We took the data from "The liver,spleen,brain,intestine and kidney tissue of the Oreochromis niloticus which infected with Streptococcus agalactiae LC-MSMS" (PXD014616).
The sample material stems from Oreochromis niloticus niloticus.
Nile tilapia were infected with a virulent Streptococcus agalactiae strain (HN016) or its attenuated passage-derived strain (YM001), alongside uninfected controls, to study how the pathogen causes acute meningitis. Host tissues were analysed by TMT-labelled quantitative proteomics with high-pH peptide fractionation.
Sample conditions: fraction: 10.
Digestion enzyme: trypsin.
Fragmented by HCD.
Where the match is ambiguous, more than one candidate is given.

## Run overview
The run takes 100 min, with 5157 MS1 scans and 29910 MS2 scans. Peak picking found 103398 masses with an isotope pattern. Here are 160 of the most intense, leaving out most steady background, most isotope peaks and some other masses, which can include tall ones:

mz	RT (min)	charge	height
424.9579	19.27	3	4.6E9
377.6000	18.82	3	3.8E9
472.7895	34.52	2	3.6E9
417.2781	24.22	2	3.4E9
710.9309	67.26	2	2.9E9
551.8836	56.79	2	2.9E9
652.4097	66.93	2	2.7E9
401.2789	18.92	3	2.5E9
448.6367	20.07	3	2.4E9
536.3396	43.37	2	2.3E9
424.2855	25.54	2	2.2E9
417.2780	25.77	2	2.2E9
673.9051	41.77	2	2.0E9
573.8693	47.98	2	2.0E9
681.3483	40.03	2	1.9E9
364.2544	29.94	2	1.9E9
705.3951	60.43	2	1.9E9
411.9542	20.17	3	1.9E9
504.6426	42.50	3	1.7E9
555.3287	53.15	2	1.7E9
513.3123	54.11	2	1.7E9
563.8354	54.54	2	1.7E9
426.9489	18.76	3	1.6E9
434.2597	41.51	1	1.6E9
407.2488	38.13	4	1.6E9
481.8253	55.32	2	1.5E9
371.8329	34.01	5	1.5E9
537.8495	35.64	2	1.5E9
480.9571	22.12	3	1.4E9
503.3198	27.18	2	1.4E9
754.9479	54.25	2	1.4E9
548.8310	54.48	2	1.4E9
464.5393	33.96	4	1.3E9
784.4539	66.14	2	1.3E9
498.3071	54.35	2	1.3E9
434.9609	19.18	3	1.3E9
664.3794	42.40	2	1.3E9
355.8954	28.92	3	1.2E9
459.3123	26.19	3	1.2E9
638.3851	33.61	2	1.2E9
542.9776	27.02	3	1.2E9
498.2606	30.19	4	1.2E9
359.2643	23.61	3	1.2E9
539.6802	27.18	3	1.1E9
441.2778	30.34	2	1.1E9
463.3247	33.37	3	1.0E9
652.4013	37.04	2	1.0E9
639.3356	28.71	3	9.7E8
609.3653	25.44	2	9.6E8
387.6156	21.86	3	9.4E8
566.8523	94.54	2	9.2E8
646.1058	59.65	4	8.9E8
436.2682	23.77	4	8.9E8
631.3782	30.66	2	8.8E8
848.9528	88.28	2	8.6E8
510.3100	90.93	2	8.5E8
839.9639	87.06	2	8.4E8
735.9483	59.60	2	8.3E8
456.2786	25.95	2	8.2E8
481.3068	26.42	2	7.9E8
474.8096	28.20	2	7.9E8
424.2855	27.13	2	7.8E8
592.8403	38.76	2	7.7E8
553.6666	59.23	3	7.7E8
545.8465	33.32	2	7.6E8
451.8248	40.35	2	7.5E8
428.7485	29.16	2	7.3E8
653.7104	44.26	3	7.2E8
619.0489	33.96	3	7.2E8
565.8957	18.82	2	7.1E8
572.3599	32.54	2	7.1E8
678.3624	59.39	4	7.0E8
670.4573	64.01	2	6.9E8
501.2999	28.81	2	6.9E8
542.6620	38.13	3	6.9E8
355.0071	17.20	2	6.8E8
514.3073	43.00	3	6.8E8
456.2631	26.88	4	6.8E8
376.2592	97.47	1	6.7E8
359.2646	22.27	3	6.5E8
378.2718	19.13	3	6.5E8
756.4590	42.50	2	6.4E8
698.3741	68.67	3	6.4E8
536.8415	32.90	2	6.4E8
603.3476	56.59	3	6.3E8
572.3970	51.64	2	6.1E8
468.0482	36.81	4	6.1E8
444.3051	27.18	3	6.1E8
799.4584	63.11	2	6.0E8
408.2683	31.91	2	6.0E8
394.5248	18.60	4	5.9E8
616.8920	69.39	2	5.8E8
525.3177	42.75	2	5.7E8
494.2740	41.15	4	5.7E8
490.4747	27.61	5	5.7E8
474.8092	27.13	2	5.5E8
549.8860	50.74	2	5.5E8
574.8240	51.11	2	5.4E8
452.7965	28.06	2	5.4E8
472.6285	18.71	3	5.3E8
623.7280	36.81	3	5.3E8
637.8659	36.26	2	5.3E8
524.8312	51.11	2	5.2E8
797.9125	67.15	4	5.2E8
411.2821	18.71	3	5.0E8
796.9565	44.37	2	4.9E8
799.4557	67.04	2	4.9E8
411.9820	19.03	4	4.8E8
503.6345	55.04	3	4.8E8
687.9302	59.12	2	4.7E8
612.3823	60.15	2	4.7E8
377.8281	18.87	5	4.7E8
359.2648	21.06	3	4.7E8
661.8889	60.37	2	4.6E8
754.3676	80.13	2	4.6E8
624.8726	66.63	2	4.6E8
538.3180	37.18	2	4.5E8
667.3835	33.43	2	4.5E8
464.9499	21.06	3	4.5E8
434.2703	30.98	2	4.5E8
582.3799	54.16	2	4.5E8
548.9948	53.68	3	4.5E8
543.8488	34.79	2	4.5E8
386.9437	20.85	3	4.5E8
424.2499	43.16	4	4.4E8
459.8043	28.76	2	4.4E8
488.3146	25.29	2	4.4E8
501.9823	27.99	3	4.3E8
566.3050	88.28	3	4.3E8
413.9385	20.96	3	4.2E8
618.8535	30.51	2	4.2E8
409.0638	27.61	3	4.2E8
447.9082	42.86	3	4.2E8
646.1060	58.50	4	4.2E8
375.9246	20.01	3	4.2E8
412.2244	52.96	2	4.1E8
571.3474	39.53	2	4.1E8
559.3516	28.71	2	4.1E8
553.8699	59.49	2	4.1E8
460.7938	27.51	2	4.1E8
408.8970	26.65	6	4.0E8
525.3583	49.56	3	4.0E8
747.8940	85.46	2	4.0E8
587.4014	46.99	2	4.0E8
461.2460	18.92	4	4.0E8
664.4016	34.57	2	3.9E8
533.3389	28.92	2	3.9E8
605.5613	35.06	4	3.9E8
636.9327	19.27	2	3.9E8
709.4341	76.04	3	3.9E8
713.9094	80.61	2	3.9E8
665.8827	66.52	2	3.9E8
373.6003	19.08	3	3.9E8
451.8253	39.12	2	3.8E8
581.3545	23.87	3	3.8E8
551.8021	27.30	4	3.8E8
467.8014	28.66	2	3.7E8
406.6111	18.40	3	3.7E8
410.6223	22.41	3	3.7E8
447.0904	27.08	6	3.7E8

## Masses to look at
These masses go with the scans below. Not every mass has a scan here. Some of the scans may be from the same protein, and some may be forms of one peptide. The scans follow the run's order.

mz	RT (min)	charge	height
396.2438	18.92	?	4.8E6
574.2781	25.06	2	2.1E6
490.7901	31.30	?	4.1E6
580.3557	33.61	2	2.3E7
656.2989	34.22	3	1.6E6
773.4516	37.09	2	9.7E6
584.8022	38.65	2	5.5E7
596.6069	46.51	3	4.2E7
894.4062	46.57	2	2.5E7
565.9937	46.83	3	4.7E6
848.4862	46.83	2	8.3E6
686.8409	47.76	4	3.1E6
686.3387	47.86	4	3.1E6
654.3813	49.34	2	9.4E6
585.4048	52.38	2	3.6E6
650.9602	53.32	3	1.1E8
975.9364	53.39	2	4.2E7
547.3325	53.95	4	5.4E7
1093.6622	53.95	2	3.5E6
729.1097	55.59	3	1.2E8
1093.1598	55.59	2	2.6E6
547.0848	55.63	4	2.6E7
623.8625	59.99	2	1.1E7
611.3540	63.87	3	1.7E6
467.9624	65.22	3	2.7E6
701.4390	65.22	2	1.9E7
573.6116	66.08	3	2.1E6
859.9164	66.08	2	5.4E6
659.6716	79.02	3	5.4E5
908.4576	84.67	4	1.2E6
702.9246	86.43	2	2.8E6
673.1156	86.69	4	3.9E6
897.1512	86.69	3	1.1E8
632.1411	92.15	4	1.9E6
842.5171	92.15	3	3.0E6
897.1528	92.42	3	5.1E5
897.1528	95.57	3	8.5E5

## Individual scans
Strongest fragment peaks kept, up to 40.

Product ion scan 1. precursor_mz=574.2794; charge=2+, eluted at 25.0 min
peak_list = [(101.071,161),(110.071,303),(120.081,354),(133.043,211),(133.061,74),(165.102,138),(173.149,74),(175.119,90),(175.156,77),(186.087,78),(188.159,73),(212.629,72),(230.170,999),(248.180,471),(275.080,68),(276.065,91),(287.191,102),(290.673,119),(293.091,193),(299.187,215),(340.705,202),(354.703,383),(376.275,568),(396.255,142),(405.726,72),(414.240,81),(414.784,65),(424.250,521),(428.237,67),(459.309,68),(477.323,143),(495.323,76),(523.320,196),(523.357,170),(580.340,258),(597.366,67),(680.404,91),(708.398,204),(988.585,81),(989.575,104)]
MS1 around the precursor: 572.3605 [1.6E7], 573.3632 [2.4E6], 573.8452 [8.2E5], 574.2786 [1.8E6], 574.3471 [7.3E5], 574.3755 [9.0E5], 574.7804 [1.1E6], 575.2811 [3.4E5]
Suggested sequence: [TMT6plex]-GHVGQFC[Carbamidomethyl]N 0.99
From: Integrin beta (LOC100703476, A0A669EFI1)
Marked peaks: 101.071: immonium Q | 110.071: immonium H | 120.081: immonium F | 133.043: immonium C(cam) | 133.061: y(1) | 186.087: int GQ | 230.170: intact tag | 275.080: y(2)-H2O | 276.065: y(2)-NH3 | 287.191: b(1) | 290.673: b(4)^2 | 293.091: y(2) | 354.703: b(5)^2 | 396.255: a(2) | 424.250: b(2) | 428.237: b(6)^2 | 495.323: a(3) | 523.320: b(3) | 580.340: b(4) | 680.404: a(5) | 708.398: b(5)

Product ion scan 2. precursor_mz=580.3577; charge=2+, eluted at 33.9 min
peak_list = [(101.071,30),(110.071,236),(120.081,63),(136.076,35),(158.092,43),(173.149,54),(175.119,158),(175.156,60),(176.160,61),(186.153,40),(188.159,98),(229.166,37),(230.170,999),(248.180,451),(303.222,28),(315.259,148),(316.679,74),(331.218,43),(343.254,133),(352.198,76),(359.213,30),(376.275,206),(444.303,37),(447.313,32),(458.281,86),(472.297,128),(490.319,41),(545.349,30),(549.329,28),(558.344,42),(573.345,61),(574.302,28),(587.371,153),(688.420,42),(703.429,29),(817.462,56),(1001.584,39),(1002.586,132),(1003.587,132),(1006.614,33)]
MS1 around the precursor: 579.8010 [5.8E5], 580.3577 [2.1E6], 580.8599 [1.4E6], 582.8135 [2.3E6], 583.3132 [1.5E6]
Suggested sequence: unknown

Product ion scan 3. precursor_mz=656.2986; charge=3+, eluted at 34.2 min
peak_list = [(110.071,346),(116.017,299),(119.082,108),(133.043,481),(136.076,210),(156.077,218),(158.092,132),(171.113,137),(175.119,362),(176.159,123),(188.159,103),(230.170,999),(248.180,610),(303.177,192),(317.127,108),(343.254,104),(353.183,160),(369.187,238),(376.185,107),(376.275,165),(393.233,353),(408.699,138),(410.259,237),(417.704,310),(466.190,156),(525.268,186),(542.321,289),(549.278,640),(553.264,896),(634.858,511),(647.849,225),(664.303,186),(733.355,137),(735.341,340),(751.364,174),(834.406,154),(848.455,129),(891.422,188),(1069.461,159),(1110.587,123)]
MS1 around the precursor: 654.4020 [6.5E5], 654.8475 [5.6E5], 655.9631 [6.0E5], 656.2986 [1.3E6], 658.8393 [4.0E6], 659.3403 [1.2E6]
Suggested sequence: [TMT6plex]-YC[Carbamidomethyl]PTTC[Carbamidomethyl]GVADYM[Oxidation]QR 0.90
From: Fibrinogen gamma chain (FGG, I3JVB3)
Marked peaks: 133.043: immonium C(cam) | 136.076: immonium Y | 158.092: y(1)-NH3 | 175.119: y(1) | 230.170: intact tag | 303.177: y(2) | 317.127: int C[Carbamidomethyl]GV | 393.233: b(1) | 525.268: a(2) | 549.278: y(4)-CH4SO | 553.264: b(2) | 664.303: y(5)-CH4SO | 733.355: b(4)-H2O | 735.341: y(6)-CH4SO | 751.364: b(4) | 834.406: b(5)-H2O | 1069.461: b(7)

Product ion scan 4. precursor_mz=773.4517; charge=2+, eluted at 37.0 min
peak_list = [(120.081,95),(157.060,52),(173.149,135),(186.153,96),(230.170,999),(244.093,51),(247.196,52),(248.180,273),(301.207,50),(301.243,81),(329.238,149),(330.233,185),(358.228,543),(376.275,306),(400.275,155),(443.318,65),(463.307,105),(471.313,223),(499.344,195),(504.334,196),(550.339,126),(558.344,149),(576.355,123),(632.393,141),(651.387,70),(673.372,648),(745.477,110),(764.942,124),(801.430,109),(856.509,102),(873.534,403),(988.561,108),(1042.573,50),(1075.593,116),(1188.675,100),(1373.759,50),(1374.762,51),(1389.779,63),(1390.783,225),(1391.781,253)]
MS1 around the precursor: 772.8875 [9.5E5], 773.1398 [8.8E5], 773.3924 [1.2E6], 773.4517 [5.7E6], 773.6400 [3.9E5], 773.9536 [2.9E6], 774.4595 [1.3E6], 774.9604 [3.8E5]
Suggested sequence: [TMT6plex]-QLSN[Deamidated]QLQQK[TMT6plex] 0.99
From: Fibrinogen gamma chain (FGG, I3JVB3)
Marked peaks: 230.170: intact tag | 244.093: int N[Deamidated]Q | 330.233: a(1) | 358.228: b(1) | 376.275: y(1) | 443.318: a(2) | 471.313: b(2) | 504.334: y(2) | 558.344: b(3) | 632.393: y(3) | 673.372: b(4) | 745.477: y(4) | 764.942: parent-NH3^2 | 801.430: b(5) | 856.509: y(5)-NH3 | 873.534: y(5) | 988.561: y(6) | 1042.573: b(7) | 1075.593: y(7) | 1188.675: y(8)

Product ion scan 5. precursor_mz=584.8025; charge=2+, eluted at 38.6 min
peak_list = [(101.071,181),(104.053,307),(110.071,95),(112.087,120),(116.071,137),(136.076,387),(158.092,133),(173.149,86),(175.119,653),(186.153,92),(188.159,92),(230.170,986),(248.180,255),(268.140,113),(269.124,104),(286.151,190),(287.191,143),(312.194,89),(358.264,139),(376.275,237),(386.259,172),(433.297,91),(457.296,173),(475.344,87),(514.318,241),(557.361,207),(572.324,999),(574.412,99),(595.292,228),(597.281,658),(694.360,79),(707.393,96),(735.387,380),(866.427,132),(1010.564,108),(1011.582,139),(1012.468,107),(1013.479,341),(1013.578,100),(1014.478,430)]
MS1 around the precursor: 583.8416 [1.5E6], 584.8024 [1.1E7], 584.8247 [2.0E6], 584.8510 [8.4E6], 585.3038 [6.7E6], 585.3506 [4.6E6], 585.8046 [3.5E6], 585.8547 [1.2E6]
Suggested sequence: [TMT6plex]-GVADYMQR 0.99
From: Fibrinogen gamma chain (FGG, I3JVB3)
Marked peaks: 101.071: immonium Q | 104.053: immonium M | 112.087: immonium R-NH3 | 136.076: immonium Y | 158.092: y(1)-NH3 | 175.119: y(1) | 230.170: intact tag | 286.151: y(2)-NH3 | 287.191: b(1) | 358.264: a(2) | 386.259: b(2) | 457.296: b(3) | 572.324: b(4) | 597.281: y(4) | 707.393: a(5) | 735.387: b(5) | 866.427: b(6)

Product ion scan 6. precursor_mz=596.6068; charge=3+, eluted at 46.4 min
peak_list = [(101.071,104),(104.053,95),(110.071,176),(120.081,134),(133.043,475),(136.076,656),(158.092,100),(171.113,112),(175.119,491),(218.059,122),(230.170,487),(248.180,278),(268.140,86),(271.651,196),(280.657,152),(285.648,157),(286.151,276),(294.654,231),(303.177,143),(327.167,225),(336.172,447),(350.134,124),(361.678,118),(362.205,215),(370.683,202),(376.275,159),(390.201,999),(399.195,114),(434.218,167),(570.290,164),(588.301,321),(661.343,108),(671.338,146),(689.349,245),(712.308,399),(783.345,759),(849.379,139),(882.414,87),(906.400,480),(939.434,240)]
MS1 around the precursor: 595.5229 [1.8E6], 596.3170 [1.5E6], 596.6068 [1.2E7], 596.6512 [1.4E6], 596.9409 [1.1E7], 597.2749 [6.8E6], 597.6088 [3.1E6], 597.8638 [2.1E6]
Suggested sequence: [TMT6plex]-C[Carbamidomethyl]PTTC[Carbamidomethyl]GVADYMQR 0.99
From: Fibrinogen gamma chain (FGG, I3JVB3)
Marked peaks: 101.071: immonium Q | 104.053: immonium M | 133.043: immonium C(cam) | 136.076: immonium Y | 158.092: y(1)-NH3 | 171.113: int VA | 175.119: y(1) | 218.059: int C[Carbamidomethyl]G | 230.170: intact tag | 286.151: y(2)-NH3 | 303.177: y(2) | 350.134: int ADY | 362.205: a(1) | 390.201: b(1) | 434.218: y(3) | 570.290: b(3)-H2O | 588.301: b(3) | 671.338: b(4)-H2O | 689.349: b(4) | 712.308: y(5) | 783.345: y(6) | 849.379: b(5) | 882.414: y(7) | 906.400: b(6) | 939.434: y(8)

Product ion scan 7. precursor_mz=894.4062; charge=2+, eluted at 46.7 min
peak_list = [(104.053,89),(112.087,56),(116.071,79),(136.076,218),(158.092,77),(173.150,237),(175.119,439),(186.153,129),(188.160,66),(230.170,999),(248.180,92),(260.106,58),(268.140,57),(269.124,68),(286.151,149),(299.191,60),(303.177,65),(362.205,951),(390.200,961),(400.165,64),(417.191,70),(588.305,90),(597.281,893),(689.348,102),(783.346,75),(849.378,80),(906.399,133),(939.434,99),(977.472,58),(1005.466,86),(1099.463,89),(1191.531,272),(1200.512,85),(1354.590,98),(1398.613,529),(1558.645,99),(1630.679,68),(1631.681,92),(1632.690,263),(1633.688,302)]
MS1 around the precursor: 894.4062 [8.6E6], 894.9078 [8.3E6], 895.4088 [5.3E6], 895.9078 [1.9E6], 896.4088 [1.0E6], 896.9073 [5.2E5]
The same neutral mass as scan 6, at another charge and at about the same time. Recurring here: scan 6's b(3), b(4), b(5), b(6), y(1), y(2), y(6) and y(8).
Suggested sequence: [TMT6plex]-C[Carbamidomethyl]PTTC[Carbamidomethyl]GVADYMQR 0.99
From: Fibrinogen gamma chain (FGG, I3JVB3)
Marked peaks: 104.053: immonium M | 112.087: immonium R-NH3 | 136.076: immonium Y | 158.092: y(1)-NH3 | 175.119: y(1) | 230.170: intact tag | 260.106: int MQ | 286.151: y(2)-NH3 | 303.177: y(2) | 362.205: a(1) | 390.200: b(1) | 417.191: y(3)-NH3 | 588.305: b(3) | 597.281: y(4) | 689.348: b(4) | 783.346: y(6) | 849.378: b(5) | 906.399: b(6) | 939.434: y(8) | 977.472: a(7) | 1005.466: b(7) | 1099.463: y(9) | 1191.531: b(9) | 1200.512: y(10) | 1354.590: b(10) | 1398.613: y(12)

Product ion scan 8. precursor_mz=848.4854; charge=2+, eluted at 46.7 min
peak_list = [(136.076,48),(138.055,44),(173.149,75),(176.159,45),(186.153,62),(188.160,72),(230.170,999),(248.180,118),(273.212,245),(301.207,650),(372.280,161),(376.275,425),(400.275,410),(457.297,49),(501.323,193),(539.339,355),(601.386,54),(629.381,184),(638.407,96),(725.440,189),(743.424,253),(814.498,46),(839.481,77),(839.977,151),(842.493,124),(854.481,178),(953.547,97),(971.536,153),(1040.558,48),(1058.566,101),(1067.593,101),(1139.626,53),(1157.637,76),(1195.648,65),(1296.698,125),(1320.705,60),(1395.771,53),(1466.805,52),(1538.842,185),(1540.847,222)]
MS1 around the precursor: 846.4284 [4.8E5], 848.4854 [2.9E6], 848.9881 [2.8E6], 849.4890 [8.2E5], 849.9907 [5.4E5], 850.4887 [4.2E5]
Suggested sequence: [TMT6plex]-AVTQNVESVYK[TMT6plex] 0.99
From: Integrin beta (LOC100703476, A0A669EFI1)
Marked peaks: 136.076: immonium Y | 230.170: intact tag | 273.212: a(1) | 301.207: b(1) | 372.280: a(2) | 376.275: y(1) | 400.275: b(2) | 501.323: b(3) | 539.339: y(2) | 601.386: a(4) | 629.381: b(4) | 638.407: y(3) | 725.440: y(4) | 743.424: b(5) | 814.498: a(6) | 839.481: parent-H2O^2 | 839.977: parent-NH3^2 | 842.493: b(6) | 854.481: y(5) | 953.547: y(6) | 971.536: b(7) | 1040.558: b(8)-H2O | 1058.566: b(8) | 1067.593: y(7) | 1139.626: b(9)-H2O | 1157.637: b(9) | 1195.648: y(8) | 1296.698: y(9) | 1320.705: b(10) | 1395.771: y(10)

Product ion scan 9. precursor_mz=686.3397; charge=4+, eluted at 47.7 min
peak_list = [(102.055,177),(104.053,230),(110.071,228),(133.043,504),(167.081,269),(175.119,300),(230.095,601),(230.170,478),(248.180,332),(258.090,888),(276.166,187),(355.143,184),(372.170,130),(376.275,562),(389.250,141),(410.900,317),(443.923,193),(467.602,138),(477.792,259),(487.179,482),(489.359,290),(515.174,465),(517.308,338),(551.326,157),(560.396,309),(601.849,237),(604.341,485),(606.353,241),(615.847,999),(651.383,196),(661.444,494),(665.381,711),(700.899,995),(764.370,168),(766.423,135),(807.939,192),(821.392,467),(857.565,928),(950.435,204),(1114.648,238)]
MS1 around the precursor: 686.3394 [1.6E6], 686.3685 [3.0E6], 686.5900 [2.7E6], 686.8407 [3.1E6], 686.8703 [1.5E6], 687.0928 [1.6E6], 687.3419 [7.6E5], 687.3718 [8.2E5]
Suggested sequence: [TMT6plex]-TK[TMT6plex]HEFEVAMTC[Carbamidomethyl]EGC[Carbamidomethyl]SGAITR 0.99
From: Copper transport protein ATOX1 (atox1, A0A669BQP4)
Marked peaks: 102.055: immonium E | 104.053: immonium M | 110.071: immonium H | 133.043: immonium C(cam) | 175.119: y(1) | 230.170: intact tag | 276.166: y(2) | 389.250: y(3) | 410.900: b(6)^3 | 443.923: b(7)^3 | 467.602: b(8)^3 | 477.792: b(4)^2 | 517.308: y(5) | 551.326: b(5)^2 | 604.341: y(6) | 615.847: b(6)^2 | 665.381: b(7)^2 | 700.899: b(8)^2 | 764.370: y(7) | 766.423: b(9)^2 | 807.939: b(10)-H2O^2 | 821.392: y(8) | 950.435: y(9)

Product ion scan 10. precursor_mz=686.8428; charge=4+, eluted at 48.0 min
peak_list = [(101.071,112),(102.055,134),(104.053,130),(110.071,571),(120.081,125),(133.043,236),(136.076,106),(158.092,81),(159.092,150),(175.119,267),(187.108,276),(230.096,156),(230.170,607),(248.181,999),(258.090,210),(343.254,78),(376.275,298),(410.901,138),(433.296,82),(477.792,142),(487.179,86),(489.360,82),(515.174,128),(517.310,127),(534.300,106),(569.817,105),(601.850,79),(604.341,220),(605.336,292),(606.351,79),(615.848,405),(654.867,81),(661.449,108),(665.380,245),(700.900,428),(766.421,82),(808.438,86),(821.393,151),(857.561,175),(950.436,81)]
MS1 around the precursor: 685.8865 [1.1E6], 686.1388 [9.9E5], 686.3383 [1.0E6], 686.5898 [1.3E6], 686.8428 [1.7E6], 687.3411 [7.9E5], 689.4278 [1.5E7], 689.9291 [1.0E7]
Suggested sequence: [TMT6plex]-TK[TMT6plex]HEFEVAMTC[Carbamidomethyl]EGC[Carbamidomethyl]SGAITR via the M+2 peak 0.99
From: Copper transport protein ATOX1 (atox1, A0A669BQP4)
Marked peaks: 102.055: immonium E | 104.053: immonium M | 110.071: immonium H | 120.081: immonium F | 133.043: immonium C(cam) | 158.092: y(1)-NH3 | 175.119: y(1) | 230.170: intact tag | 410.901: b(6)^3 | 477.792: b(4)^2 | 517.310: y(5) | 604.341: y(6) | 615.848: b(6)^2 | 665.380: b(7)^2 | 700.900: b(8)^2 | 766.421: b(9)^2 | 808.438: b(10)-NH3^2 | 821.393: y(8) | 950.436: y(9)

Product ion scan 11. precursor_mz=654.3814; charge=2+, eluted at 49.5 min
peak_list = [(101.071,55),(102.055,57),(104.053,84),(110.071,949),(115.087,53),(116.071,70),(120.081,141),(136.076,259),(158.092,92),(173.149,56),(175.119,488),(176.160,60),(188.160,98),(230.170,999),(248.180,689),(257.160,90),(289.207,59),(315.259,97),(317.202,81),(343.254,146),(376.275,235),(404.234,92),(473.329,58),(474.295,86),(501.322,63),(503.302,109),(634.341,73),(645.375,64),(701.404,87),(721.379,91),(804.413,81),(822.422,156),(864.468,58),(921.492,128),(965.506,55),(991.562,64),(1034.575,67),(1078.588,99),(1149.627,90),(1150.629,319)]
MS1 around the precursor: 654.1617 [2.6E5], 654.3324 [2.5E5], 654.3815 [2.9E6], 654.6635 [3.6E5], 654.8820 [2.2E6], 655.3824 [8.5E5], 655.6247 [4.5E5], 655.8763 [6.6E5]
Suggested sequence: unidentified

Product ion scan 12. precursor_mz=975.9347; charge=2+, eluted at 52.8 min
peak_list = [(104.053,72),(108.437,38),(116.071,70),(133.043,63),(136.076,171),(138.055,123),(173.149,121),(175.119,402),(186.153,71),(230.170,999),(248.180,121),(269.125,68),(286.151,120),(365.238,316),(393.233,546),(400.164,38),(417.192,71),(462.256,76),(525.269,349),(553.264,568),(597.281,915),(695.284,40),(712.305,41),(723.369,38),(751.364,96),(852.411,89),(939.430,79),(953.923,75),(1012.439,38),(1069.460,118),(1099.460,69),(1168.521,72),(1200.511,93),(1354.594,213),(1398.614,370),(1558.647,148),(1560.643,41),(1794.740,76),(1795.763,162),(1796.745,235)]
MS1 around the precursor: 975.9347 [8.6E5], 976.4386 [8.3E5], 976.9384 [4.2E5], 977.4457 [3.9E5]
Compared with scan 3, this peptide measures about 16.02 Da lighter. The peaks in common include scan 3's b(1), b(2), b(4), b(7) and y(1).
Suggested sequence: [TMT6plex]-YC[Carbamidomethyl]PTTC[Carbamidomethyl]GVADYMQR 0.99
From: Fibrinogen gamma chain (FGG, I3JVB3)
Marked peaks: 104.053: immonium M | 133.043: immonium C(cam) | 136.076: immonium Y | 175.119: y(1) | 230.170: intact tag | 286.151: y(2)-NH3 | 365.238: a(1) | 393.233: b(1) | 417.192: y(3)-NH3 | 525.269: a(2) | 553.264: b(2) | 597.281: y(4) | 695.284: y(5)-NH3 | 712.305: y(5) | 723.369: a(4) | 751.364: b(4) | 852.411: b(5) | 939.430: y(8) | 1012.439: b(6) | 1069.460: b(7) | 1099.460: y(9) | 1168.521: b(8) | 1200.511: y(10) | 1354.594: b(10) | 1398.614: y(12) | 1558.647: y(13)

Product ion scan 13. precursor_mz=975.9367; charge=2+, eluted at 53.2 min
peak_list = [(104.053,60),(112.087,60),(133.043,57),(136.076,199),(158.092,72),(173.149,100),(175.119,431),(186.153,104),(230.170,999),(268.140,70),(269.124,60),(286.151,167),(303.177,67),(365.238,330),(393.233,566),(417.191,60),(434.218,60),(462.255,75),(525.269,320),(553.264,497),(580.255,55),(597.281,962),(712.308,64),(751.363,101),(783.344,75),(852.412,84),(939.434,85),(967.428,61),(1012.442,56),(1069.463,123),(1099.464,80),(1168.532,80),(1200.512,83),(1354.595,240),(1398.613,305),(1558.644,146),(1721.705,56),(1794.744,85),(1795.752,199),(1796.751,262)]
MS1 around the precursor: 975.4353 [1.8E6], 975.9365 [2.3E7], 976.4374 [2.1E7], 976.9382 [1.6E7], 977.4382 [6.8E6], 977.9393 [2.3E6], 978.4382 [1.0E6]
The same precursor as scan 12 and at about the same time. The peaks in common include scan 12's y(1), y(4), y(5), y(8), y(9), y(10), y(12) and y(13).
Suggested sequence: [TMT6plex]-YC[Carbamidomethyl]PTTC[Carbamidomethyl]GVADYMQR 0.99
From: Fibrinogen gamma chain (FGG, I3JVB3)
Marked peaks: 104.053: immonium M | 112.087: immonium R-NH3 | 133.043: immonium C(cam) | 136.076: immonium Y | 158.092: y(1)-NH3 | 175.119: y(1) | 230.170: intact tag | 286.151: y(2)-NH3 | 303.177: y(2) | 365.238: a(1) | 393.233: b(1) | 417.191: y(3)-NH3 | 434.218: y(3) | 525.269: a(2) | 553.264: b(2) | 580.255: y(4)-NH3 | 597.281: y(4) | 712.308: y(5) | 751.363: b(4) | 783.344: y(6) | 852.412: b(5) | 939.434: y(8) | 967.428: parent-NH3^2 | 1012.442: b(6) | 1069.463: b(7) | 1099.464: y(9) | 1168.532: b(8) | 1200.512: y(10) | 1354.595: b(10) | 1398.613: y(12) | 1558.644: y(13)

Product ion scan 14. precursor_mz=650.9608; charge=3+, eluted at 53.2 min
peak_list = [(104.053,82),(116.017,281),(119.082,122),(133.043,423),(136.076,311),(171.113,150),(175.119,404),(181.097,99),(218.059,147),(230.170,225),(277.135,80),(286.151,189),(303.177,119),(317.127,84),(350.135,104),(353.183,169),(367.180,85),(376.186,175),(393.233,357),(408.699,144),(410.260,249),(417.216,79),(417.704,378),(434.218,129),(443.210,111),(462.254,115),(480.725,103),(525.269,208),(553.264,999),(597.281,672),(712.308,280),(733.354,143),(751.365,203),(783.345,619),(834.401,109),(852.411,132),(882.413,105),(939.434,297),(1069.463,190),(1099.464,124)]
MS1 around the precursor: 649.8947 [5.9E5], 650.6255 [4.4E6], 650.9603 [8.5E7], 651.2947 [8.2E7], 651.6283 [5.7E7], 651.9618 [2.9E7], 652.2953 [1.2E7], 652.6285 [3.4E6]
Same neutral mass as scan 13, at another charge and at about the same time. Recurring here: scan 13's y(1), y(2), y(3), y(4), y(5), y(6), y(8) and y(9).
Suggested sequence: [TMT6plex]-YC[Carbamidomethyl]PTTC[Carbamidomethyl]GVADYMQR 0.99
From: Fibrinogen gamma chain (FGG, I3JVB3)
Marked peaks: 104.053: immonium M | 133.043: immonium C(cam) | 136.076: immonium Y | 171.113: int VA | 175.119: y(1) | 218.059: int C[Carbamidomethyl]G | 230.170: intact tag | 286.151: y(2)-NH3 | 303.177: y(2) | 317.127: int C[Carbamidomethyl]GV | 350.135: int ADY | 393.233: b(1) | 434.218: y(3) | 525.269: a(2) | 553.264: b(2) | 597.281: y(4) | 712.308: y(5) | 733.354: b(4)-H2O | 751.365: b(4) | 783.345: y(6) | 834.401: b(5)-H2O | 852.411: b(5) | 882.413: y(7) | 939.434: y(8) | 1069.463: b(7) | 1099.464: y(9)

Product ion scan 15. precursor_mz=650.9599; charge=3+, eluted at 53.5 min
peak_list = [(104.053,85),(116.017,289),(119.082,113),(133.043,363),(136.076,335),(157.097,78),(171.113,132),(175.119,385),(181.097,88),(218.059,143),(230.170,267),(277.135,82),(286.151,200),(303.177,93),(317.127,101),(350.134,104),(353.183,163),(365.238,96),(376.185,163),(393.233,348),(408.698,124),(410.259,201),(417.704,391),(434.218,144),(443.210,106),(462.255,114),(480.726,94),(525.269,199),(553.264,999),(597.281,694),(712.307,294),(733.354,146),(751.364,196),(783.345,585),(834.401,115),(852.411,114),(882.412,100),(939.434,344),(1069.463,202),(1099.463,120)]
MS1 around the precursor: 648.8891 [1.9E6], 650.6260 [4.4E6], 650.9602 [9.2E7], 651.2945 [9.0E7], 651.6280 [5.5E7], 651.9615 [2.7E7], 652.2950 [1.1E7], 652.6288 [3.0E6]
Same neutral mass as scan 13, in a different charge state and at about the same time. Shared peaks include scan 13's y(1), y(2), y(3), y(4), y(5), y(6), y(8) and y(9).
Suggested sequence: [TMT6plex]-YC[Carbamidomethyl]PTTC[Carbamidomethyl]GVADYMQR 0.99
From: Fibrinogen gamma chain (FGG, I3JVB3)
Marked peaks: 104.053: immonium M | 133.043: immonium C(cam) | 136.076: immonium Y | 157.097: int GV | 171.113: int VA | 175.119: y(1) | 218.059: int C[Carbamidomethyl]G | 230.170: intact tag | 286.151: y(2)-NH3 | 303.177: y(2) | 317.127: int C[Carbamidomethyl]GV | 350.134: int ADY | 365.238: a(1) | 393.233: b(1) | 434.218: y(3) | 525.269: a(2) | 553.264: b(2) | 597.281: y(4) | 712.307: y(5) | 733.354: b(4)-H2O | 751.364: b(4) | 783.345: y(6) | 834.401: b(5)-H2O | 852.411: b(5) | 882.412: y(7) | 939.434: y(8) | 1069.463: b(7) | 1099.463: y(9)

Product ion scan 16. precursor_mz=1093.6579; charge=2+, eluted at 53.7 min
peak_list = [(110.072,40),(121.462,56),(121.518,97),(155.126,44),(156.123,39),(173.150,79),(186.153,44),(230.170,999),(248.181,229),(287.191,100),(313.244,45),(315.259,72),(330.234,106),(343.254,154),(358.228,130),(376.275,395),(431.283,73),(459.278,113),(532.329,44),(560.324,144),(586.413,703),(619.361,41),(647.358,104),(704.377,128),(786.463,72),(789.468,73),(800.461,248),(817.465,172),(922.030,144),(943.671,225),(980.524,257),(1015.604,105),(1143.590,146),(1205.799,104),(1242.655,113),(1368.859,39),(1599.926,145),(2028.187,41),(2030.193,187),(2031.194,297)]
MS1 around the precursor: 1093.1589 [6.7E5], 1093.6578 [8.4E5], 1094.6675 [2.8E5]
Suggested sequence: [TMT6plex]-GATTSGLYYVK[TMT6plex]PLK[TMT6plex] via the M+1 peak 0.99
From: Fibrinogen gamma chain (FGG, I3JVB3)
Marked peaks: 230.170: intact tag | 287.191: b(1) | 330.234: a(2) | 358.228: b(2) | 376.275: y(1) | 431.283: a(3) | 459.278: b(3) | 532.329: a(4) | 560.324: b(4) | 586.413: y(3) | 619.361: a(5) | 647.358: b(5) | 704.377: b(6) | 789.468: a(7) | 800.461: b(11)^2 | 817.465: b(7) | 943.671: y(4) | 980.524: b(8) | 1143.590: b(9) | 1205.799: y(6) | 1242.655: b(10) | 1368.859: y(7) | 1599.926: b(11)

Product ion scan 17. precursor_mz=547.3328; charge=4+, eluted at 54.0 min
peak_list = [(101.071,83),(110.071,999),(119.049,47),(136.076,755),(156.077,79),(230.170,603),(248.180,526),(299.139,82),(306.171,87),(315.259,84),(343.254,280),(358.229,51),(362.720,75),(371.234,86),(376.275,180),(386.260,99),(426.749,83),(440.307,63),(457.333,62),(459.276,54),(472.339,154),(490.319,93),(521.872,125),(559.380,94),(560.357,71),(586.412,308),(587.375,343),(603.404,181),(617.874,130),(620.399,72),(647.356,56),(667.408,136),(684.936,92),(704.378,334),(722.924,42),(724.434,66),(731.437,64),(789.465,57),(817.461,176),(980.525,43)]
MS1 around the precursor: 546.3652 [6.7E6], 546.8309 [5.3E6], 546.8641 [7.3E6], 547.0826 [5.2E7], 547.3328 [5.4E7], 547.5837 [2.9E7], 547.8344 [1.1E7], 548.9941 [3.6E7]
Suggested sequence: [TMT6plex]-GATTSGLYYVK[TMT6plex]PLK[TMT6plex] via the M+1 peak 0.99
From: Fibrinogen gamma chain (FGG, I3JVB3)
Marked peaks: 136.076: immonium Y | 230.170: intact tag | 358.229: b(2) | 376.275: y(1) | 459.276: b(3) | 472.339: y(4)^2 | 521.872: y(5)^2 | 586.412: y(3) | 603.404: y(6)^2 | 620.399: int YVK[TMT6plex] | 647.356: b(5) | 684.936: y(7)^2 | 704.378: b(6) | 789.465: a(7) | 817.461: b(7) | 980.525: b(8)

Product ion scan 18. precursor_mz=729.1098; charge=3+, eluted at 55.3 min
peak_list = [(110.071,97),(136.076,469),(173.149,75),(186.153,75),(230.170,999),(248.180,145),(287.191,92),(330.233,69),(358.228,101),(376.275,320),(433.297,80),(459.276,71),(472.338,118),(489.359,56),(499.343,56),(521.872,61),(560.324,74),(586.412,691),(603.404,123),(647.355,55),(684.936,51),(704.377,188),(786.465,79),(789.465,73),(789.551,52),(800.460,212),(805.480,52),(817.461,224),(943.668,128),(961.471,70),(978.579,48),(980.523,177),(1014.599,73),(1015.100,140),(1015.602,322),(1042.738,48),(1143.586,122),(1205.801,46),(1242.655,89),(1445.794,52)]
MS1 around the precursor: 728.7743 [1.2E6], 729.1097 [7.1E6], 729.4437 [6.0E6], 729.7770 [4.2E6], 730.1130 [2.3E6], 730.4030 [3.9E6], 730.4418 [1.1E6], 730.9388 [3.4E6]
Suggested sequence: [TMT6plex]-GATTSGLYYVK[TMT6plex]PLK[TMT6plex] 0.99
From: Fibrinogen gamma chain (FGG, I3JVB3)
Marked peaks: 136.076: immonium Y | 230.170: intact tag | 287.191: b(1) | 330.233: a(2) | 358.228: b(2) | 376.275: y(1) | 459.276: b(3) | 472.338: y(4)^2 | 489.359: y(2) | 521.872: y(5)^2 | 560.324: b(4) | 586.412: y(3) | 603.404: y(6)^2 | 647.355: b(5) | 684.936: y(7)^2 | 704.377: b(6) | 789.465: a(7) | 800.460: b(11)^2 | 817.461: b(7) | 943.668: y(4) | 980.523: b(8) | 1042.738: y(5) | 1143.586: b(9) | 1205.801: y(6) | 1242.655: b(10)

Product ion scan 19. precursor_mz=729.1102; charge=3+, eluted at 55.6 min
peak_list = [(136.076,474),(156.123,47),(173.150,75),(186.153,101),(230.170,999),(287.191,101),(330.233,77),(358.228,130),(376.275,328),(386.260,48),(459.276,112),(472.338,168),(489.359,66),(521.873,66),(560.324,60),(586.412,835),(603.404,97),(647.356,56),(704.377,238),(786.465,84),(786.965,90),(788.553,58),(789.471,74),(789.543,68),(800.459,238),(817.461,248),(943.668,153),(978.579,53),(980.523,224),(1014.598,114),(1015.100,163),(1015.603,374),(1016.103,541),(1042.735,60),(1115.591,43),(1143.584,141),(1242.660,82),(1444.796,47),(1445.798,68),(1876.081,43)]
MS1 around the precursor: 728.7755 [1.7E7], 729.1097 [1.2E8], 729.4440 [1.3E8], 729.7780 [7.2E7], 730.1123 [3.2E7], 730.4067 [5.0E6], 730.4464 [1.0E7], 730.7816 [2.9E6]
Same precursor as scan 18 and at about the same time. Shared peaks include scan 18's y(1), y(2), y(3), y(4), y(4)^2, y(5), y(5)^2 and y(6)^2.
Suggested sequence: [TMT6plex]-GATTSGLYYVK[TMT6plex]PLK[TMT6plex] 0.99
From: Fibrinogen gamma chain (FGG, I3JVB3)
Marked peaks: 136.076: immonium Y | 230.170: intact tag | 287.191: b(1) | 330.233: a(2) | 358.228: b(2) | 376.275: y(1) | 459.276: b(3) | 472.338: y(4)^2 | 489.359: y(2) | 521.873: y(5)^2 | 560.324: b(4) | 586.412: y(3) | 603.404: y(6)^2 | 647.356: b(5) | 704.377: b(6) | 789.471: a(7) | 800.459: b(11)^2 | 817.461: b(7) | 943.668: y(4) | 980.523: b(8) | 1042.735: y(5) | 1115.591: a(9) | 1143.584: b(9) | 1242.660: b(10)

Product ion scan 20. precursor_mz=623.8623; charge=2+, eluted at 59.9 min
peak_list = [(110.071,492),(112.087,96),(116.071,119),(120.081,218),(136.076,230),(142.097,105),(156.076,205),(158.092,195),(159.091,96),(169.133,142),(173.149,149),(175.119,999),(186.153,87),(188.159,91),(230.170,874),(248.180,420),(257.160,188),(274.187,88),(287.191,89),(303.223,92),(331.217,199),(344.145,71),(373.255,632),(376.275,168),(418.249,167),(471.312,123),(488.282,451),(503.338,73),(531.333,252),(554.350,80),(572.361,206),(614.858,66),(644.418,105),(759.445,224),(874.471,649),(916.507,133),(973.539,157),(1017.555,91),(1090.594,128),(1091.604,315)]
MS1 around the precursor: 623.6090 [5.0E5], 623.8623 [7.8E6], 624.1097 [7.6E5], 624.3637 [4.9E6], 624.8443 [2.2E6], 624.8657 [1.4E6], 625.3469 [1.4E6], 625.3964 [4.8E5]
Suggested sequence: [TMT6plex]-TSILDDVVR 0.99
From: Fibrinogen gamma chain (FGG, I3JVB3)
Marked peaks: 112.087: immonium R-NH3 | 158.092: y(1)-NH3 | 175.119: y(1) | 230.170: intact tag | 257.160: y(2)-NH3 | 274.187: y(2) | 303.223: a(1) | 331.217: b(1) | 344.145: int LDD | 373.255: y(3) | 418.249: b(2) | 488.282: y(4) | 503.338: a(3) | 531.333: b(3) | 614.858: parent-H2O^2 | 644.418: b(4) | 759.445: b(5) | 874.471: b(6) | 916.507: y(8) | 973.539: b(7)

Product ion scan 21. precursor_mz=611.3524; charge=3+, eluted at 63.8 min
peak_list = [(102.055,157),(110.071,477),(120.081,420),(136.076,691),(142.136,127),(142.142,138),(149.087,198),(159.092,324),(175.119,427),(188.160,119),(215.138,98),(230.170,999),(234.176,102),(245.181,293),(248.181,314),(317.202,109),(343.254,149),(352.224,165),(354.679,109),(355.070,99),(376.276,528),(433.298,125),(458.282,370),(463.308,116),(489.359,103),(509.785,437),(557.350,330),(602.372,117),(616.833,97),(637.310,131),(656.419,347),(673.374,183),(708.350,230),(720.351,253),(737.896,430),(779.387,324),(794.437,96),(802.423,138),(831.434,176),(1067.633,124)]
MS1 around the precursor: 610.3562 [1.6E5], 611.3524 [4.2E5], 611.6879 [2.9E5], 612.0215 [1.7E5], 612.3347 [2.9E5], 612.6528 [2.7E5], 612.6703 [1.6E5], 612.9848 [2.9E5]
Suggested sequence: no peptide assigned

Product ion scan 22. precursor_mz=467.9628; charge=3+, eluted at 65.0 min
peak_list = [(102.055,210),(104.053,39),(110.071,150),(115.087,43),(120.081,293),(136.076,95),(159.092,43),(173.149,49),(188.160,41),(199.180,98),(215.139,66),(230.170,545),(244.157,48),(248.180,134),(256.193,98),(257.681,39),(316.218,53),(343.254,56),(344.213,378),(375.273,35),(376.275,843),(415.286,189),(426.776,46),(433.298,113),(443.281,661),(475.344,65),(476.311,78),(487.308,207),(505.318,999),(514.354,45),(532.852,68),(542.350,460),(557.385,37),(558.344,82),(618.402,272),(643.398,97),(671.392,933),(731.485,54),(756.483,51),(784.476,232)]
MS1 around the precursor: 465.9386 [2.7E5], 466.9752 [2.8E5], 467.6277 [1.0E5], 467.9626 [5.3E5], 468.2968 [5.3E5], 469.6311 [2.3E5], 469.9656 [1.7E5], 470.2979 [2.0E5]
Suggested sequence: [TMT6plex]-NVVELIEK[TMT6plex] 0.99
From: Integrin beta (LOC100703476, A0A669EFI1)
Marked peaks: 102.055: immonium E | 230.170: intact tag | 244.157: y(2)-H2O^2 | 316.218: a(1) | 344.213: b(1) | 376.275: y(1) | 415.286: a(2) | 443.281: b(2) | 487.308: y(2)-H2O | 505.318: y(2) | 514.354: a(3) | 542.350: b(3) | 618.402: y(3) | 643.398: a(4) | 671.392: b(4) | 731.485: y(4) | 756.483: a(5) | 784.476: b(5)

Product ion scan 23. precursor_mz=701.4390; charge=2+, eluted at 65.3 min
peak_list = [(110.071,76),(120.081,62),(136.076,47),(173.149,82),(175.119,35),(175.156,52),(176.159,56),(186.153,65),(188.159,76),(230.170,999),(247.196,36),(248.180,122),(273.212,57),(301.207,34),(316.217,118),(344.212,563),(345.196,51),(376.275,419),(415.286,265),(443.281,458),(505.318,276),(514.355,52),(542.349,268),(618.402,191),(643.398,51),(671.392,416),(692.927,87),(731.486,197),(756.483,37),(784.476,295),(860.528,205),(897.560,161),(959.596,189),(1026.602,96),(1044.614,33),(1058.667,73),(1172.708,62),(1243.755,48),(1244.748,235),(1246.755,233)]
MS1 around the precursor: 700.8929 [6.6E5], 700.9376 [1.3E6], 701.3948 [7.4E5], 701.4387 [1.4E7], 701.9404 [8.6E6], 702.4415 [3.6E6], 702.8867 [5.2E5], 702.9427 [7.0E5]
The same neutral mass as scan 22, in a different charge state and at about the same time. The peaks in common include scan 22's b(2), b(3), b(4), b(5), y(1), y(2), y(3) and y(4).
Suggested sequence: [TMT6plex]-NVVELIEK[TMT6plex] 0.99
From: Integrin beta (LOC100703476, A0A669EFI1)
Marked peaks: 230.170: intact tag | 316.217: a(1) | 344.212: b(1) | 376.275: y(1) | 415.286: a(2) | 443.281: b(2) | 505.318: y(2) | 514.355: a(3) | 542.349: b(3) | 618.402: y(3) | 643.398: a(4) | 671.392: b(4) | 692.927: parent-NH3^2 | 731.486: y(4) | 756.483: a(5) | 784.476: b(5) | 860.528: y(5) | 897.560: b(6) | 959.596: y(6) | 1026.602: b(7) | 1058.667: y(7)

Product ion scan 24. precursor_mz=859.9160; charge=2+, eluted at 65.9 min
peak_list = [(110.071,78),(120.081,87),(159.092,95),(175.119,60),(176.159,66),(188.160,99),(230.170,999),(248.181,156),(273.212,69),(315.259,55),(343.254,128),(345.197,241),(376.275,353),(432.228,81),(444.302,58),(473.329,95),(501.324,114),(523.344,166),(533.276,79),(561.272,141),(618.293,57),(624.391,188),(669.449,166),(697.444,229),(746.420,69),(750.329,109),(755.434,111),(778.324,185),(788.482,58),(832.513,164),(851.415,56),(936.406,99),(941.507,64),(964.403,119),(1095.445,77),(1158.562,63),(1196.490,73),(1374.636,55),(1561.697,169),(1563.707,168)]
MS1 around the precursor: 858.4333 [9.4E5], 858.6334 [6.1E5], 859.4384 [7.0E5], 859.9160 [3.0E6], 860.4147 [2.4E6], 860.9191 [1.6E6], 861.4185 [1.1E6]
Suggested sequence: [TMT6plex]-DSEGC[Carbamidomethyl]WMTFK[TMT6plex] 0.99
From: Integrin beta (LOC100703476, A0A669EFI1)
Marked peaks: 120.081: immonium F | 159.092: immonium W | 230.170: intact tag | 345.197: b(1) | 376.275: y(1) | 432.228: b(2) | 523.344: y(2) | 533.276: a(3) | 561.272: b(3) | 618.293: b(4) | 624.391: y(3) | 750.329: a(5) | 755.434: y(4) | 778.324: b(5) | 936.406: a(6) | 941.507: y(5) | 964.403: b(6) | 1095.445: b(7) | 1158.562: y(7) | 1196.490: b(8) | 1374.636: y(9)

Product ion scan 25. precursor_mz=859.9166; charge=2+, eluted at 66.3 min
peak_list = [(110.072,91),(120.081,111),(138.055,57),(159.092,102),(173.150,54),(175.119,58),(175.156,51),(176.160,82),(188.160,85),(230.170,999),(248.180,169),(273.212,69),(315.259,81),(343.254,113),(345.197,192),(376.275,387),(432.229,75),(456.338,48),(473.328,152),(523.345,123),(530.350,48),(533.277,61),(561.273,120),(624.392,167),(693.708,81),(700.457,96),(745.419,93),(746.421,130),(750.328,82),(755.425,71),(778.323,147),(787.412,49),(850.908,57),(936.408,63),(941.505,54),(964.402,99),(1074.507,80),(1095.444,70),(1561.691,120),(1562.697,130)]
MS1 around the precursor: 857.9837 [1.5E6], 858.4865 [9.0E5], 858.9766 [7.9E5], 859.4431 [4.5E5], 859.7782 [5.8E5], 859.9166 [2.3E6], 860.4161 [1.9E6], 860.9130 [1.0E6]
Same precursor as scan 24 and at about the same time. The peaks in common include scan 24's b(5), b(6), b(7), y(1), y(2), y(3), y(4) and y(5).
Suggested sequence: [TMT6plex]-DSEGC[Carbamidomethyl]WMTFK[TMT6plex] 0.99
From: Integrin beta (LOC100703476, A0A669EFI1)
Marked peaks: 120.081: immonium F | 159.092: immonium W | 230.170: intact tag | 345.197: b(1) | 376.275: y(1) | 432.229: b(2) | 523.345: y(2) | 533.277: a(3) | 561.273: b(3) | 624.392: y(3) | 750.328: a(5) | 755.425: y(4) | 778.323: b(5) | 850.908: parent-H2O^2 | 936.408: a(6) | 941.505: y(5) | 964.402: b(6) | 1095.444: b(7)

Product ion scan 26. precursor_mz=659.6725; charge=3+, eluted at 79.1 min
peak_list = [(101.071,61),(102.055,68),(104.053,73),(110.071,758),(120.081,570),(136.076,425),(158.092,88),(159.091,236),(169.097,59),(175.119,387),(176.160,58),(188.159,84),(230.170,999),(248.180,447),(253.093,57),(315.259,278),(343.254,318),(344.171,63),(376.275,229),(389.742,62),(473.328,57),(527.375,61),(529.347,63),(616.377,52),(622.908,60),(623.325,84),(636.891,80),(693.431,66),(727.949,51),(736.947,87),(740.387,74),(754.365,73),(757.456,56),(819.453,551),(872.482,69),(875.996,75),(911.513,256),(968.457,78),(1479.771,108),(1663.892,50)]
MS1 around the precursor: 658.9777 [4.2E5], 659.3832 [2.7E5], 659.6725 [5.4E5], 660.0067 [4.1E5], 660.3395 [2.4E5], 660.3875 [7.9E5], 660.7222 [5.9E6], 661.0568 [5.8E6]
Suggested sequence: [TMT6plex]-YTEMVDHDLDQLLR 0.99
From: Fibrinogen gamma chain (FGG, I3JVB3)
Marked peaks: 101.071: immonium Q | 102.055: immonium E | 104.053: immonium M | 110.071: immonium H | 136.076: immonium Y | 158.092: y(1)-NH3 | 175.119: y(1) | 230.170: intact tag | 529.347: y(4) | 623.325: b(3) | 754.365: b(4) | 757.456: y(6) | 872.482: y(7) | 968.457: b(6)

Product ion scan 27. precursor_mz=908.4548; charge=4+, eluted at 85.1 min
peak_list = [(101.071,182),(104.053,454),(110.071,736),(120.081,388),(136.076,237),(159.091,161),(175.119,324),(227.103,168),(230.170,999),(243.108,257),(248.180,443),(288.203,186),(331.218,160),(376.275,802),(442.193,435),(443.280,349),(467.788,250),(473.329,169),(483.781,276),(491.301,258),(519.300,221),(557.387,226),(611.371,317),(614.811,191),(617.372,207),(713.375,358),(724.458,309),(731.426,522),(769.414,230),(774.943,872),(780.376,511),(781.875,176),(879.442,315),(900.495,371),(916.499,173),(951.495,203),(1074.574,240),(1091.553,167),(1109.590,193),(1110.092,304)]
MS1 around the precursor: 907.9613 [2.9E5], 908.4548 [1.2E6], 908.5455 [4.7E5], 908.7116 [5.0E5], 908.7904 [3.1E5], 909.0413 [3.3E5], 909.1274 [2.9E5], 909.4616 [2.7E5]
Suggested sequence: [TMT6plex]-K[TMT6plex]QFISGNLDSPEGSLDAMMQAAVC[Carbamidomethyl]EDK[TMT6plex] via the M+2 peak 0.45 / [TMT6plex]-K[TMT6plex]QFISGNLDSPEGSLDAMMQ[Deamidated]AAVC[Carbamidomethyl]EDK[TMT6plex] via the M+1 peak 0.40
Deamidation and a 13C precursor both add about 1 Da.
From: Integrin beta (LOC100703476, A0A669EFI1)
Marked peaks (first sequence): 101.071: immonium Q | 104.053: immonium M | 120.081: immonium F | 230.170: intact tag | 376.275: y(1) | 491.301: y(2) | 617.372: b(7)^2 | 731.426: b(9)^2 | 774.943: b(10)^2 | 780.376: y(4) | 879.442: y(5) | 916.499: b(13)^2 | 951.495: b(14)-NH3^2 | 1109.590: b(17)^2 | 1110.092: b(17)^2+i

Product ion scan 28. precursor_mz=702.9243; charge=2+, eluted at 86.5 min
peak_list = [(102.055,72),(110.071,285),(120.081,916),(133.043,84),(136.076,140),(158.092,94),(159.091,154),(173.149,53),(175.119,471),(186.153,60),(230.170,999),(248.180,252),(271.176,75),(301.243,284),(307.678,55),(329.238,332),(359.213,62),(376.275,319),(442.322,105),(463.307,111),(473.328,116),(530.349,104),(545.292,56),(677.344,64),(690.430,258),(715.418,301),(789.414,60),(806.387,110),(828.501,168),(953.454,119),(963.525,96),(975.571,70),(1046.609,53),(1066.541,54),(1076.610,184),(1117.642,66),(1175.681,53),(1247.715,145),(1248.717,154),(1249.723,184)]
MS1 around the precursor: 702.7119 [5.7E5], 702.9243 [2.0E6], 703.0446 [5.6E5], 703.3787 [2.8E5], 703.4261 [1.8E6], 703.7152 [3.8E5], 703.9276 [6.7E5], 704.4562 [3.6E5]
Suggested sequence: [TMT6plex]-VLGTDLFAALR 0.99
From: Integrin beta (LOC100703476, A0A669EFI1)
Marked peaks: 120.081: immonium F | 158.092: y(1)-NH3 | 175.119: y(1) | 230.170: intact tag | 271.176: y(2)-NH3 | 301.243: a(1) | 329.238: b(1) | 442.322: b(2) | 690.430: y(6) | 715.418: b(5) | 828.501: b(6) | 963.525: y(9) | 975.571: b(7) | 1046.609: b(8) | 1076.610: y(10) | 1117.642: b(9)

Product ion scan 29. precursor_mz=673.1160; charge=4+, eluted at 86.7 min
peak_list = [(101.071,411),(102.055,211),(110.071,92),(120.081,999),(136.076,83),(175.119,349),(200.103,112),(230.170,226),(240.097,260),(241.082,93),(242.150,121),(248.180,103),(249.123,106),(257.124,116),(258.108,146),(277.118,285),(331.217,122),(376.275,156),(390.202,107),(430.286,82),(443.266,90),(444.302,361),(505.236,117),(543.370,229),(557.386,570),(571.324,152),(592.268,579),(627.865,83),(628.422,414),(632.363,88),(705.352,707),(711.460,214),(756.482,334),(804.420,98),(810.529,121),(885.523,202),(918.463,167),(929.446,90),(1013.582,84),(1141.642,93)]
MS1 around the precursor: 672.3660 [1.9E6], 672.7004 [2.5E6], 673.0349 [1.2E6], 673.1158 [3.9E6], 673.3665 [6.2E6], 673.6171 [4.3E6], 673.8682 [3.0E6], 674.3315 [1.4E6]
Suggested sequence: [TMT6plex]-TIIAQEQQIFELQNVISSNER 0.99
From: Fibrinogen gamma chain (FGG, I3JVB3)
Marked peaks: 101.071: immonium Q | 102.055: immonium E | 120.081: immonium F | 175.119: y(1) | 200.103: int AQ | 230.170: intact tag | 240.097: int QE-H2O | 242.150: int QI | 249.123: int FE-CO | 257.124: int QQ | 258.108: int QE | 277.118: int FE | 331.217: b(1) | 390.202: int IFE | 444.302: b(2) | 505.236: y(4) | 557.386: b(3) | 592.268: y(5) | 628.422: b(4) | 705.352: y(6) | 756.482: b(5) | 804.420: y(7) | 885.523: b(6) | 918.463: y(8) | 1013.582: b(7) | 1141.642: b(8)

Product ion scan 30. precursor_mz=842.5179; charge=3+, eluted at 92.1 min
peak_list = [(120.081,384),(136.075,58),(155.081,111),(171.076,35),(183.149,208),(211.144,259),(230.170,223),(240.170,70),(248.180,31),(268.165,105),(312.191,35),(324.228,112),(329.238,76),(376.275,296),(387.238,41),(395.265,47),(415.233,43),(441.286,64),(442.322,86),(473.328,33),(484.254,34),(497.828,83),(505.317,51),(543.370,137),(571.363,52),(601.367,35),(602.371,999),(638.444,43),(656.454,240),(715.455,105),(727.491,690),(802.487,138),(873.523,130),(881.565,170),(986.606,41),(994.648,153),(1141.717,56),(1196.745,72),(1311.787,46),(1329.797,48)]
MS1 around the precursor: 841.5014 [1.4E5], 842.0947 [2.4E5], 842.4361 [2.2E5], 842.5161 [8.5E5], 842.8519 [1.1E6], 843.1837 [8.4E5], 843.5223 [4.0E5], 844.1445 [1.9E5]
Suggested sequence: [TMT6plex]-VITIAPGLFSTPLLASLPEK[TMT6plex] 0.99
From: 3-hydroxyacyl-CoA dehydrogenase type-2 (HSD17B10, A0A669B5T4)
Marked peaks: 120.081: immonium F | 155.081: int PG | 183.149: int PL-CO | 211.144: int PL | 230.170: intact tag | 268.165: int PGL | 312.191: int TPL | 324.228: int PLL | 329.238: b(1) | 376.275: y(1) | 395.265: int PLLA | 415.233: int PGLF | 442.322: b(2) | 505.317: y(2) | 543.370: b(3) | 602.371: y(3) | 638.444: b(4)-H2O | 656.454: b(4) | 715.455: y(4) | 727.491: b(5) | 802.487: y(5) | 873.523: y(6) | 881.565: b(7) | 986.606: y(7) | 994.648: b(8) | 1141.717: b(9) | 1196.745: y(9) | 1311.787: b(11)-H2O | 1329.797: b(11)

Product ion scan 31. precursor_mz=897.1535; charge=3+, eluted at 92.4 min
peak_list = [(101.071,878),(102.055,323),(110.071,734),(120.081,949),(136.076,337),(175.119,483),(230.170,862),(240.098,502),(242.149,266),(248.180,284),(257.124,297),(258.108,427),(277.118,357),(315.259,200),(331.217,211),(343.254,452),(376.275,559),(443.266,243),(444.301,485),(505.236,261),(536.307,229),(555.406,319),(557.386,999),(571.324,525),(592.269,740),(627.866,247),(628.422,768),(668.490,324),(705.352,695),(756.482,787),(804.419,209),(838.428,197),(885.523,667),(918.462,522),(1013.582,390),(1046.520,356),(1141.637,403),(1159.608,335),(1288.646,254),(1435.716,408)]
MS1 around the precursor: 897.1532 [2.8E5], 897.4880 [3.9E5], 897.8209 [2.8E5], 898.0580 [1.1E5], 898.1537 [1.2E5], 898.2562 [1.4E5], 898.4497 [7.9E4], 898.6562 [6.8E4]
The same neutral mass as scan 29, in a different charge state, but 6 min later. The peaks in common include that scan's b(7), b(8), y(1), y(4), y(5), y(6), y(7) and y(8).
Suggested sequence: [TMT6plex]-TIIAQEQQIFELQNVISSNER 0.99
From: Fibrinogen gamma chain (FGG, I3JVB3)
Marked peaks: 101.071: immonium Q | 102.055: immonium E | 120.081: immonium F | 175.119: y(1) | 230.170: intact tag | 240.098: int QE-H2O | 242.149: int QI | 257.124: int QQ | 258.108: int QE | 277.118: int FE | 331.217: b(1) | 444.301: b(2) | 505.236: y(4) | 557.386: b(3) | 592.269: y(5) | 628.422: b(4) | 705.352: y(6) | 756.482: b(5) | 804.419: y(7) | 885.523: b(6) | 918.462: y(8) | 1013.582: b(7) | 1046.520: y(9) | 1141.637: b(8) | 1159.608: y(10) | 1288.646: y(11) | 1435.716: y(12)

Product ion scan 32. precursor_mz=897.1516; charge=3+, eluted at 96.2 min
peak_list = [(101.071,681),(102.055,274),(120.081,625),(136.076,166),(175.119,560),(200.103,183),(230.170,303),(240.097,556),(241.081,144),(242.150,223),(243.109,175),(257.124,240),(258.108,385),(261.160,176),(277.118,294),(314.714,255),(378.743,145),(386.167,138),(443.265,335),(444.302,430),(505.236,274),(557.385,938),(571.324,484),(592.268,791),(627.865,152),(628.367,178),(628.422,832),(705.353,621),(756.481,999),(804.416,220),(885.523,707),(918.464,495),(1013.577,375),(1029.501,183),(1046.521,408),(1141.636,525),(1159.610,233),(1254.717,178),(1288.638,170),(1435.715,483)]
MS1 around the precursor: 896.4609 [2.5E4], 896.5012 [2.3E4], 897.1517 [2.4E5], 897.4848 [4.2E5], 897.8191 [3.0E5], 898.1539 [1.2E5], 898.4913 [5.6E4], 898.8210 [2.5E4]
The same neutral mass as scan 29, in a different charge state, but 10 min later. Recurring here: that scan's b(7), b(8), y(1), y(4), y(5), y(6), y(7) and y(8).
Suggested sequence: [TMT6plex]-TIIAQEQQIFELQNVISSNER 0.99
From: Fibrinogen gamma chain (FGG, I3JVB3)
Marked peaks: 101.071: immonium Q | 102.055: immonium E | 120.081: immonium F | 175.119: y(1) | 200.103: int AQ | 230.170: intact tag | 240.097: int QE-H2O | 242.150: int QI | 243.109: int QN | 257.124: int QQ | 258.108: int QE | 261.160: int IF | 277.118: int FE | 386.167: int QEQ | 444.302: b(2) | 505.236: y(4) | 557.385: b(3) | 592.268: y(5) | 628.422: b(4) | 705.353: y(6) | 756.481: b(5) | 804.416: y(7) | 885.523: b(6) | 918.464: y(8) | 1013.577: b(7) | 1029.501: y(9)-NH3 | 1046.521: y(9) | 1141.636: b(8) | 1159.610: y(10) | 1254.717: b(9) | 1288.638: y(11) | 1435.715: y(12)

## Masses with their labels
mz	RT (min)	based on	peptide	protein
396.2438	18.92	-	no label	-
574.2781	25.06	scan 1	[TMT6plex]-GHVGQFC[Carbamidomethyl]N	Integrin beta (A0A669EFI1)
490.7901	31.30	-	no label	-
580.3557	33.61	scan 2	no label	-
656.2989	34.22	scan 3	[TMT6plex]-YC[Carbamidomethyl]PTTC[Carbamidomethyl]GVADYM[Oxidation]QR	FGG
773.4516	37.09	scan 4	[TMT6plex]-QLSN[Deamidated]QLQQK[TMT6plex]	FGG
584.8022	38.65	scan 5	[TMT6plex]-GVADYMQR	FGG
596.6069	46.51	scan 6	[TMT6plex]-C[Carbamidomethyl]PTTC[Carbamidomethyl]GVADYMQR	FGG
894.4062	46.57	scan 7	[TMT6plex]-C[Carbamidomethyl]PTTC[Carbamidomethyl]GVADYMQR	FGG
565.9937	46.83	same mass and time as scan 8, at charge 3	[TMT6plex]-AVTQNVESVYK[TMT6plex]	Integrin beta (A0A669EFI1)
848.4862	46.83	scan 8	[TMT6plex]-AVTQNVESVYK[TMT6plex]	Integrin beta (A0A669EFI1)
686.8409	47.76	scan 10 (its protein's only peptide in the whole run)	[TMT6plex]-TK[TMT6plex]HEFEVAMTC[Carbamidomethyl]EGC[Carbamidomethyl]SGAITR via the M+2 peak	atox1 (rests on one peptide)
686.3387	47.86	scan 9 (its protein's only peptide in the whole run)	[TMT6plex]-TK[TMT6plex]HEFEVAMTC[Carbamidomethyl]EGC[Carbamidomethyl]SGAITR	atox1 (rests on one peptide)
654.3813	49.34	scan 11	no label	-
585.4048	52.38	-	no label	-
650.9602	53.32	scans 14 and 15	[TMT6plex]-YC[Carbamidomethyl]PTTC[Carbamidomethyl]GVADYMQR	FGG
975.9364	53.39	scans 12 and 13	[TMT6plex]-YC[Carbamidomethyl]PTTC[Carbamidomethyl]GVADYMQR	FGG
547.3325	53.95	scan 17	[TMT6plex]-GATTSGLYYVK[TMT6plex]PLK[TMT6plex] via the M+1 peak	FGG
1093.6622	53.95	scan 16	[TMT6plex]-GATTSGLYYVK[TMT6plex]PLK[TMT6plex] via the M+1 peak	FGG
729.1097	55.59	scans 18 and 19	[TMT6plex]-GATTSGLYYVK[TMT6plex]PLK[TMT6plex]	FGG
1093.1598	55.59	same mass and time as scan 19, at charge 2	[TMT6plex]-GATTSGLYYVK[TMT6plex]PLK[TMT6plex]	FGG
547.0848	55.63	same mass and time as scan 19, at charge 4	[TMT6plex]-GATTSGLYYVK[TMT6plex]PLK[TMT6plex]	FGG
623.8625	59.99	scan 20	[TMT6plex]-TSILDDVVR	FGG
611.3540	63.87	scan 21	no label	-
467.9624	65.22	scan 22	[TMT6plex]-NVVELIEK[TMT6plex]	Integrin beta (A0A669EFI1)
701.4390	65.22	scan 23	[TMT6plex]-NVVELIEK[TMT6plex]	Integrin beta (A0A669EFI1)
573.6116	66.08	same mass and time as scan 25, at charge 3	[TMT6plex]-DSEGC[Carbamidomethyl]WMTFK[TMT6plex]	Integrin beta (A0A669EFI1)
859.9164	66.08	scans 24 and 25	[TMT6plex]-DSEGC[Carbamidomethyl]WMTFK[TMT6plex]	Integrin beta (A0A669EFI1)
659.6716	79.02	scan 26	[TMT6plex]-YTEMVDHDLDQLLR	FGG
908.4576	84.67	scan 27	[TMT6plex]-K[TMT6plex]QFISGNLDSPEGSLDAMMQAAVC[Carbamidomethyl]EDK[TMT6plex] via the M+2 peak (uncertain)	Integrin beta (A0A669EFI1)
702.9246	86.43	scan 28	[TMT6plex]-VLGTDLFAALR	Integrin beta (A0A669EFI1)
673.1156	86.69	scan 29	[TMT6plex]-TIIAQEQQIFELQNVISSNER	FGG
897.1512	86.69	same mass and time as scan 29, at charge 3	[TMT6plex]-TIIAQEQQIFELQNVISSNER	FGG
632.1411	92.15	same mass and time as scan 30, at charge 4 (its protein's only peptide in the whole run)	[TMT6plex]-VITIAPGLFSTPLLASLPEK[TMT6plex]	HSD17B10 (rests on one peptide)
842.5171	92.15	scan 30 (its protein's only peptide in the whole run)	[TMT6plex]-VITIAPGLFSTPLLASLPEK[TMT6plex]	HSD17B10 (rests on one peptide)
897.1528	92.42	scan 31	[TMT6plex]-TIIAQEQQIFELQNVISSNER	FGG
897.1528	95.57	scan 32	[TMT6plex]-TIIAQEQQIFELQNVISSNER	FGG

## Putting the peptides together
- Scans 1, 8, 22, 23, 24, 25, 27 and 28: 6 peptides of Integrin beta (LOC100703476, A0A669EFI1). These scans cover residues 162-172, 237-263, 336-346, 366-373, 491-498 and 681-690 of its 798 residues.
- Scans 3, 4, 5, 6, 7, 12, 13, 14, 15, 16, 17, 18, 19, 20, 26, 29, 31 and 32: 8 peptides of Fibrinogen gamma chain (FGG, I3JVB3). These scans cover residues 40-67, 107-115, 119-139, 146-154 and 180-193 of its 431 residues.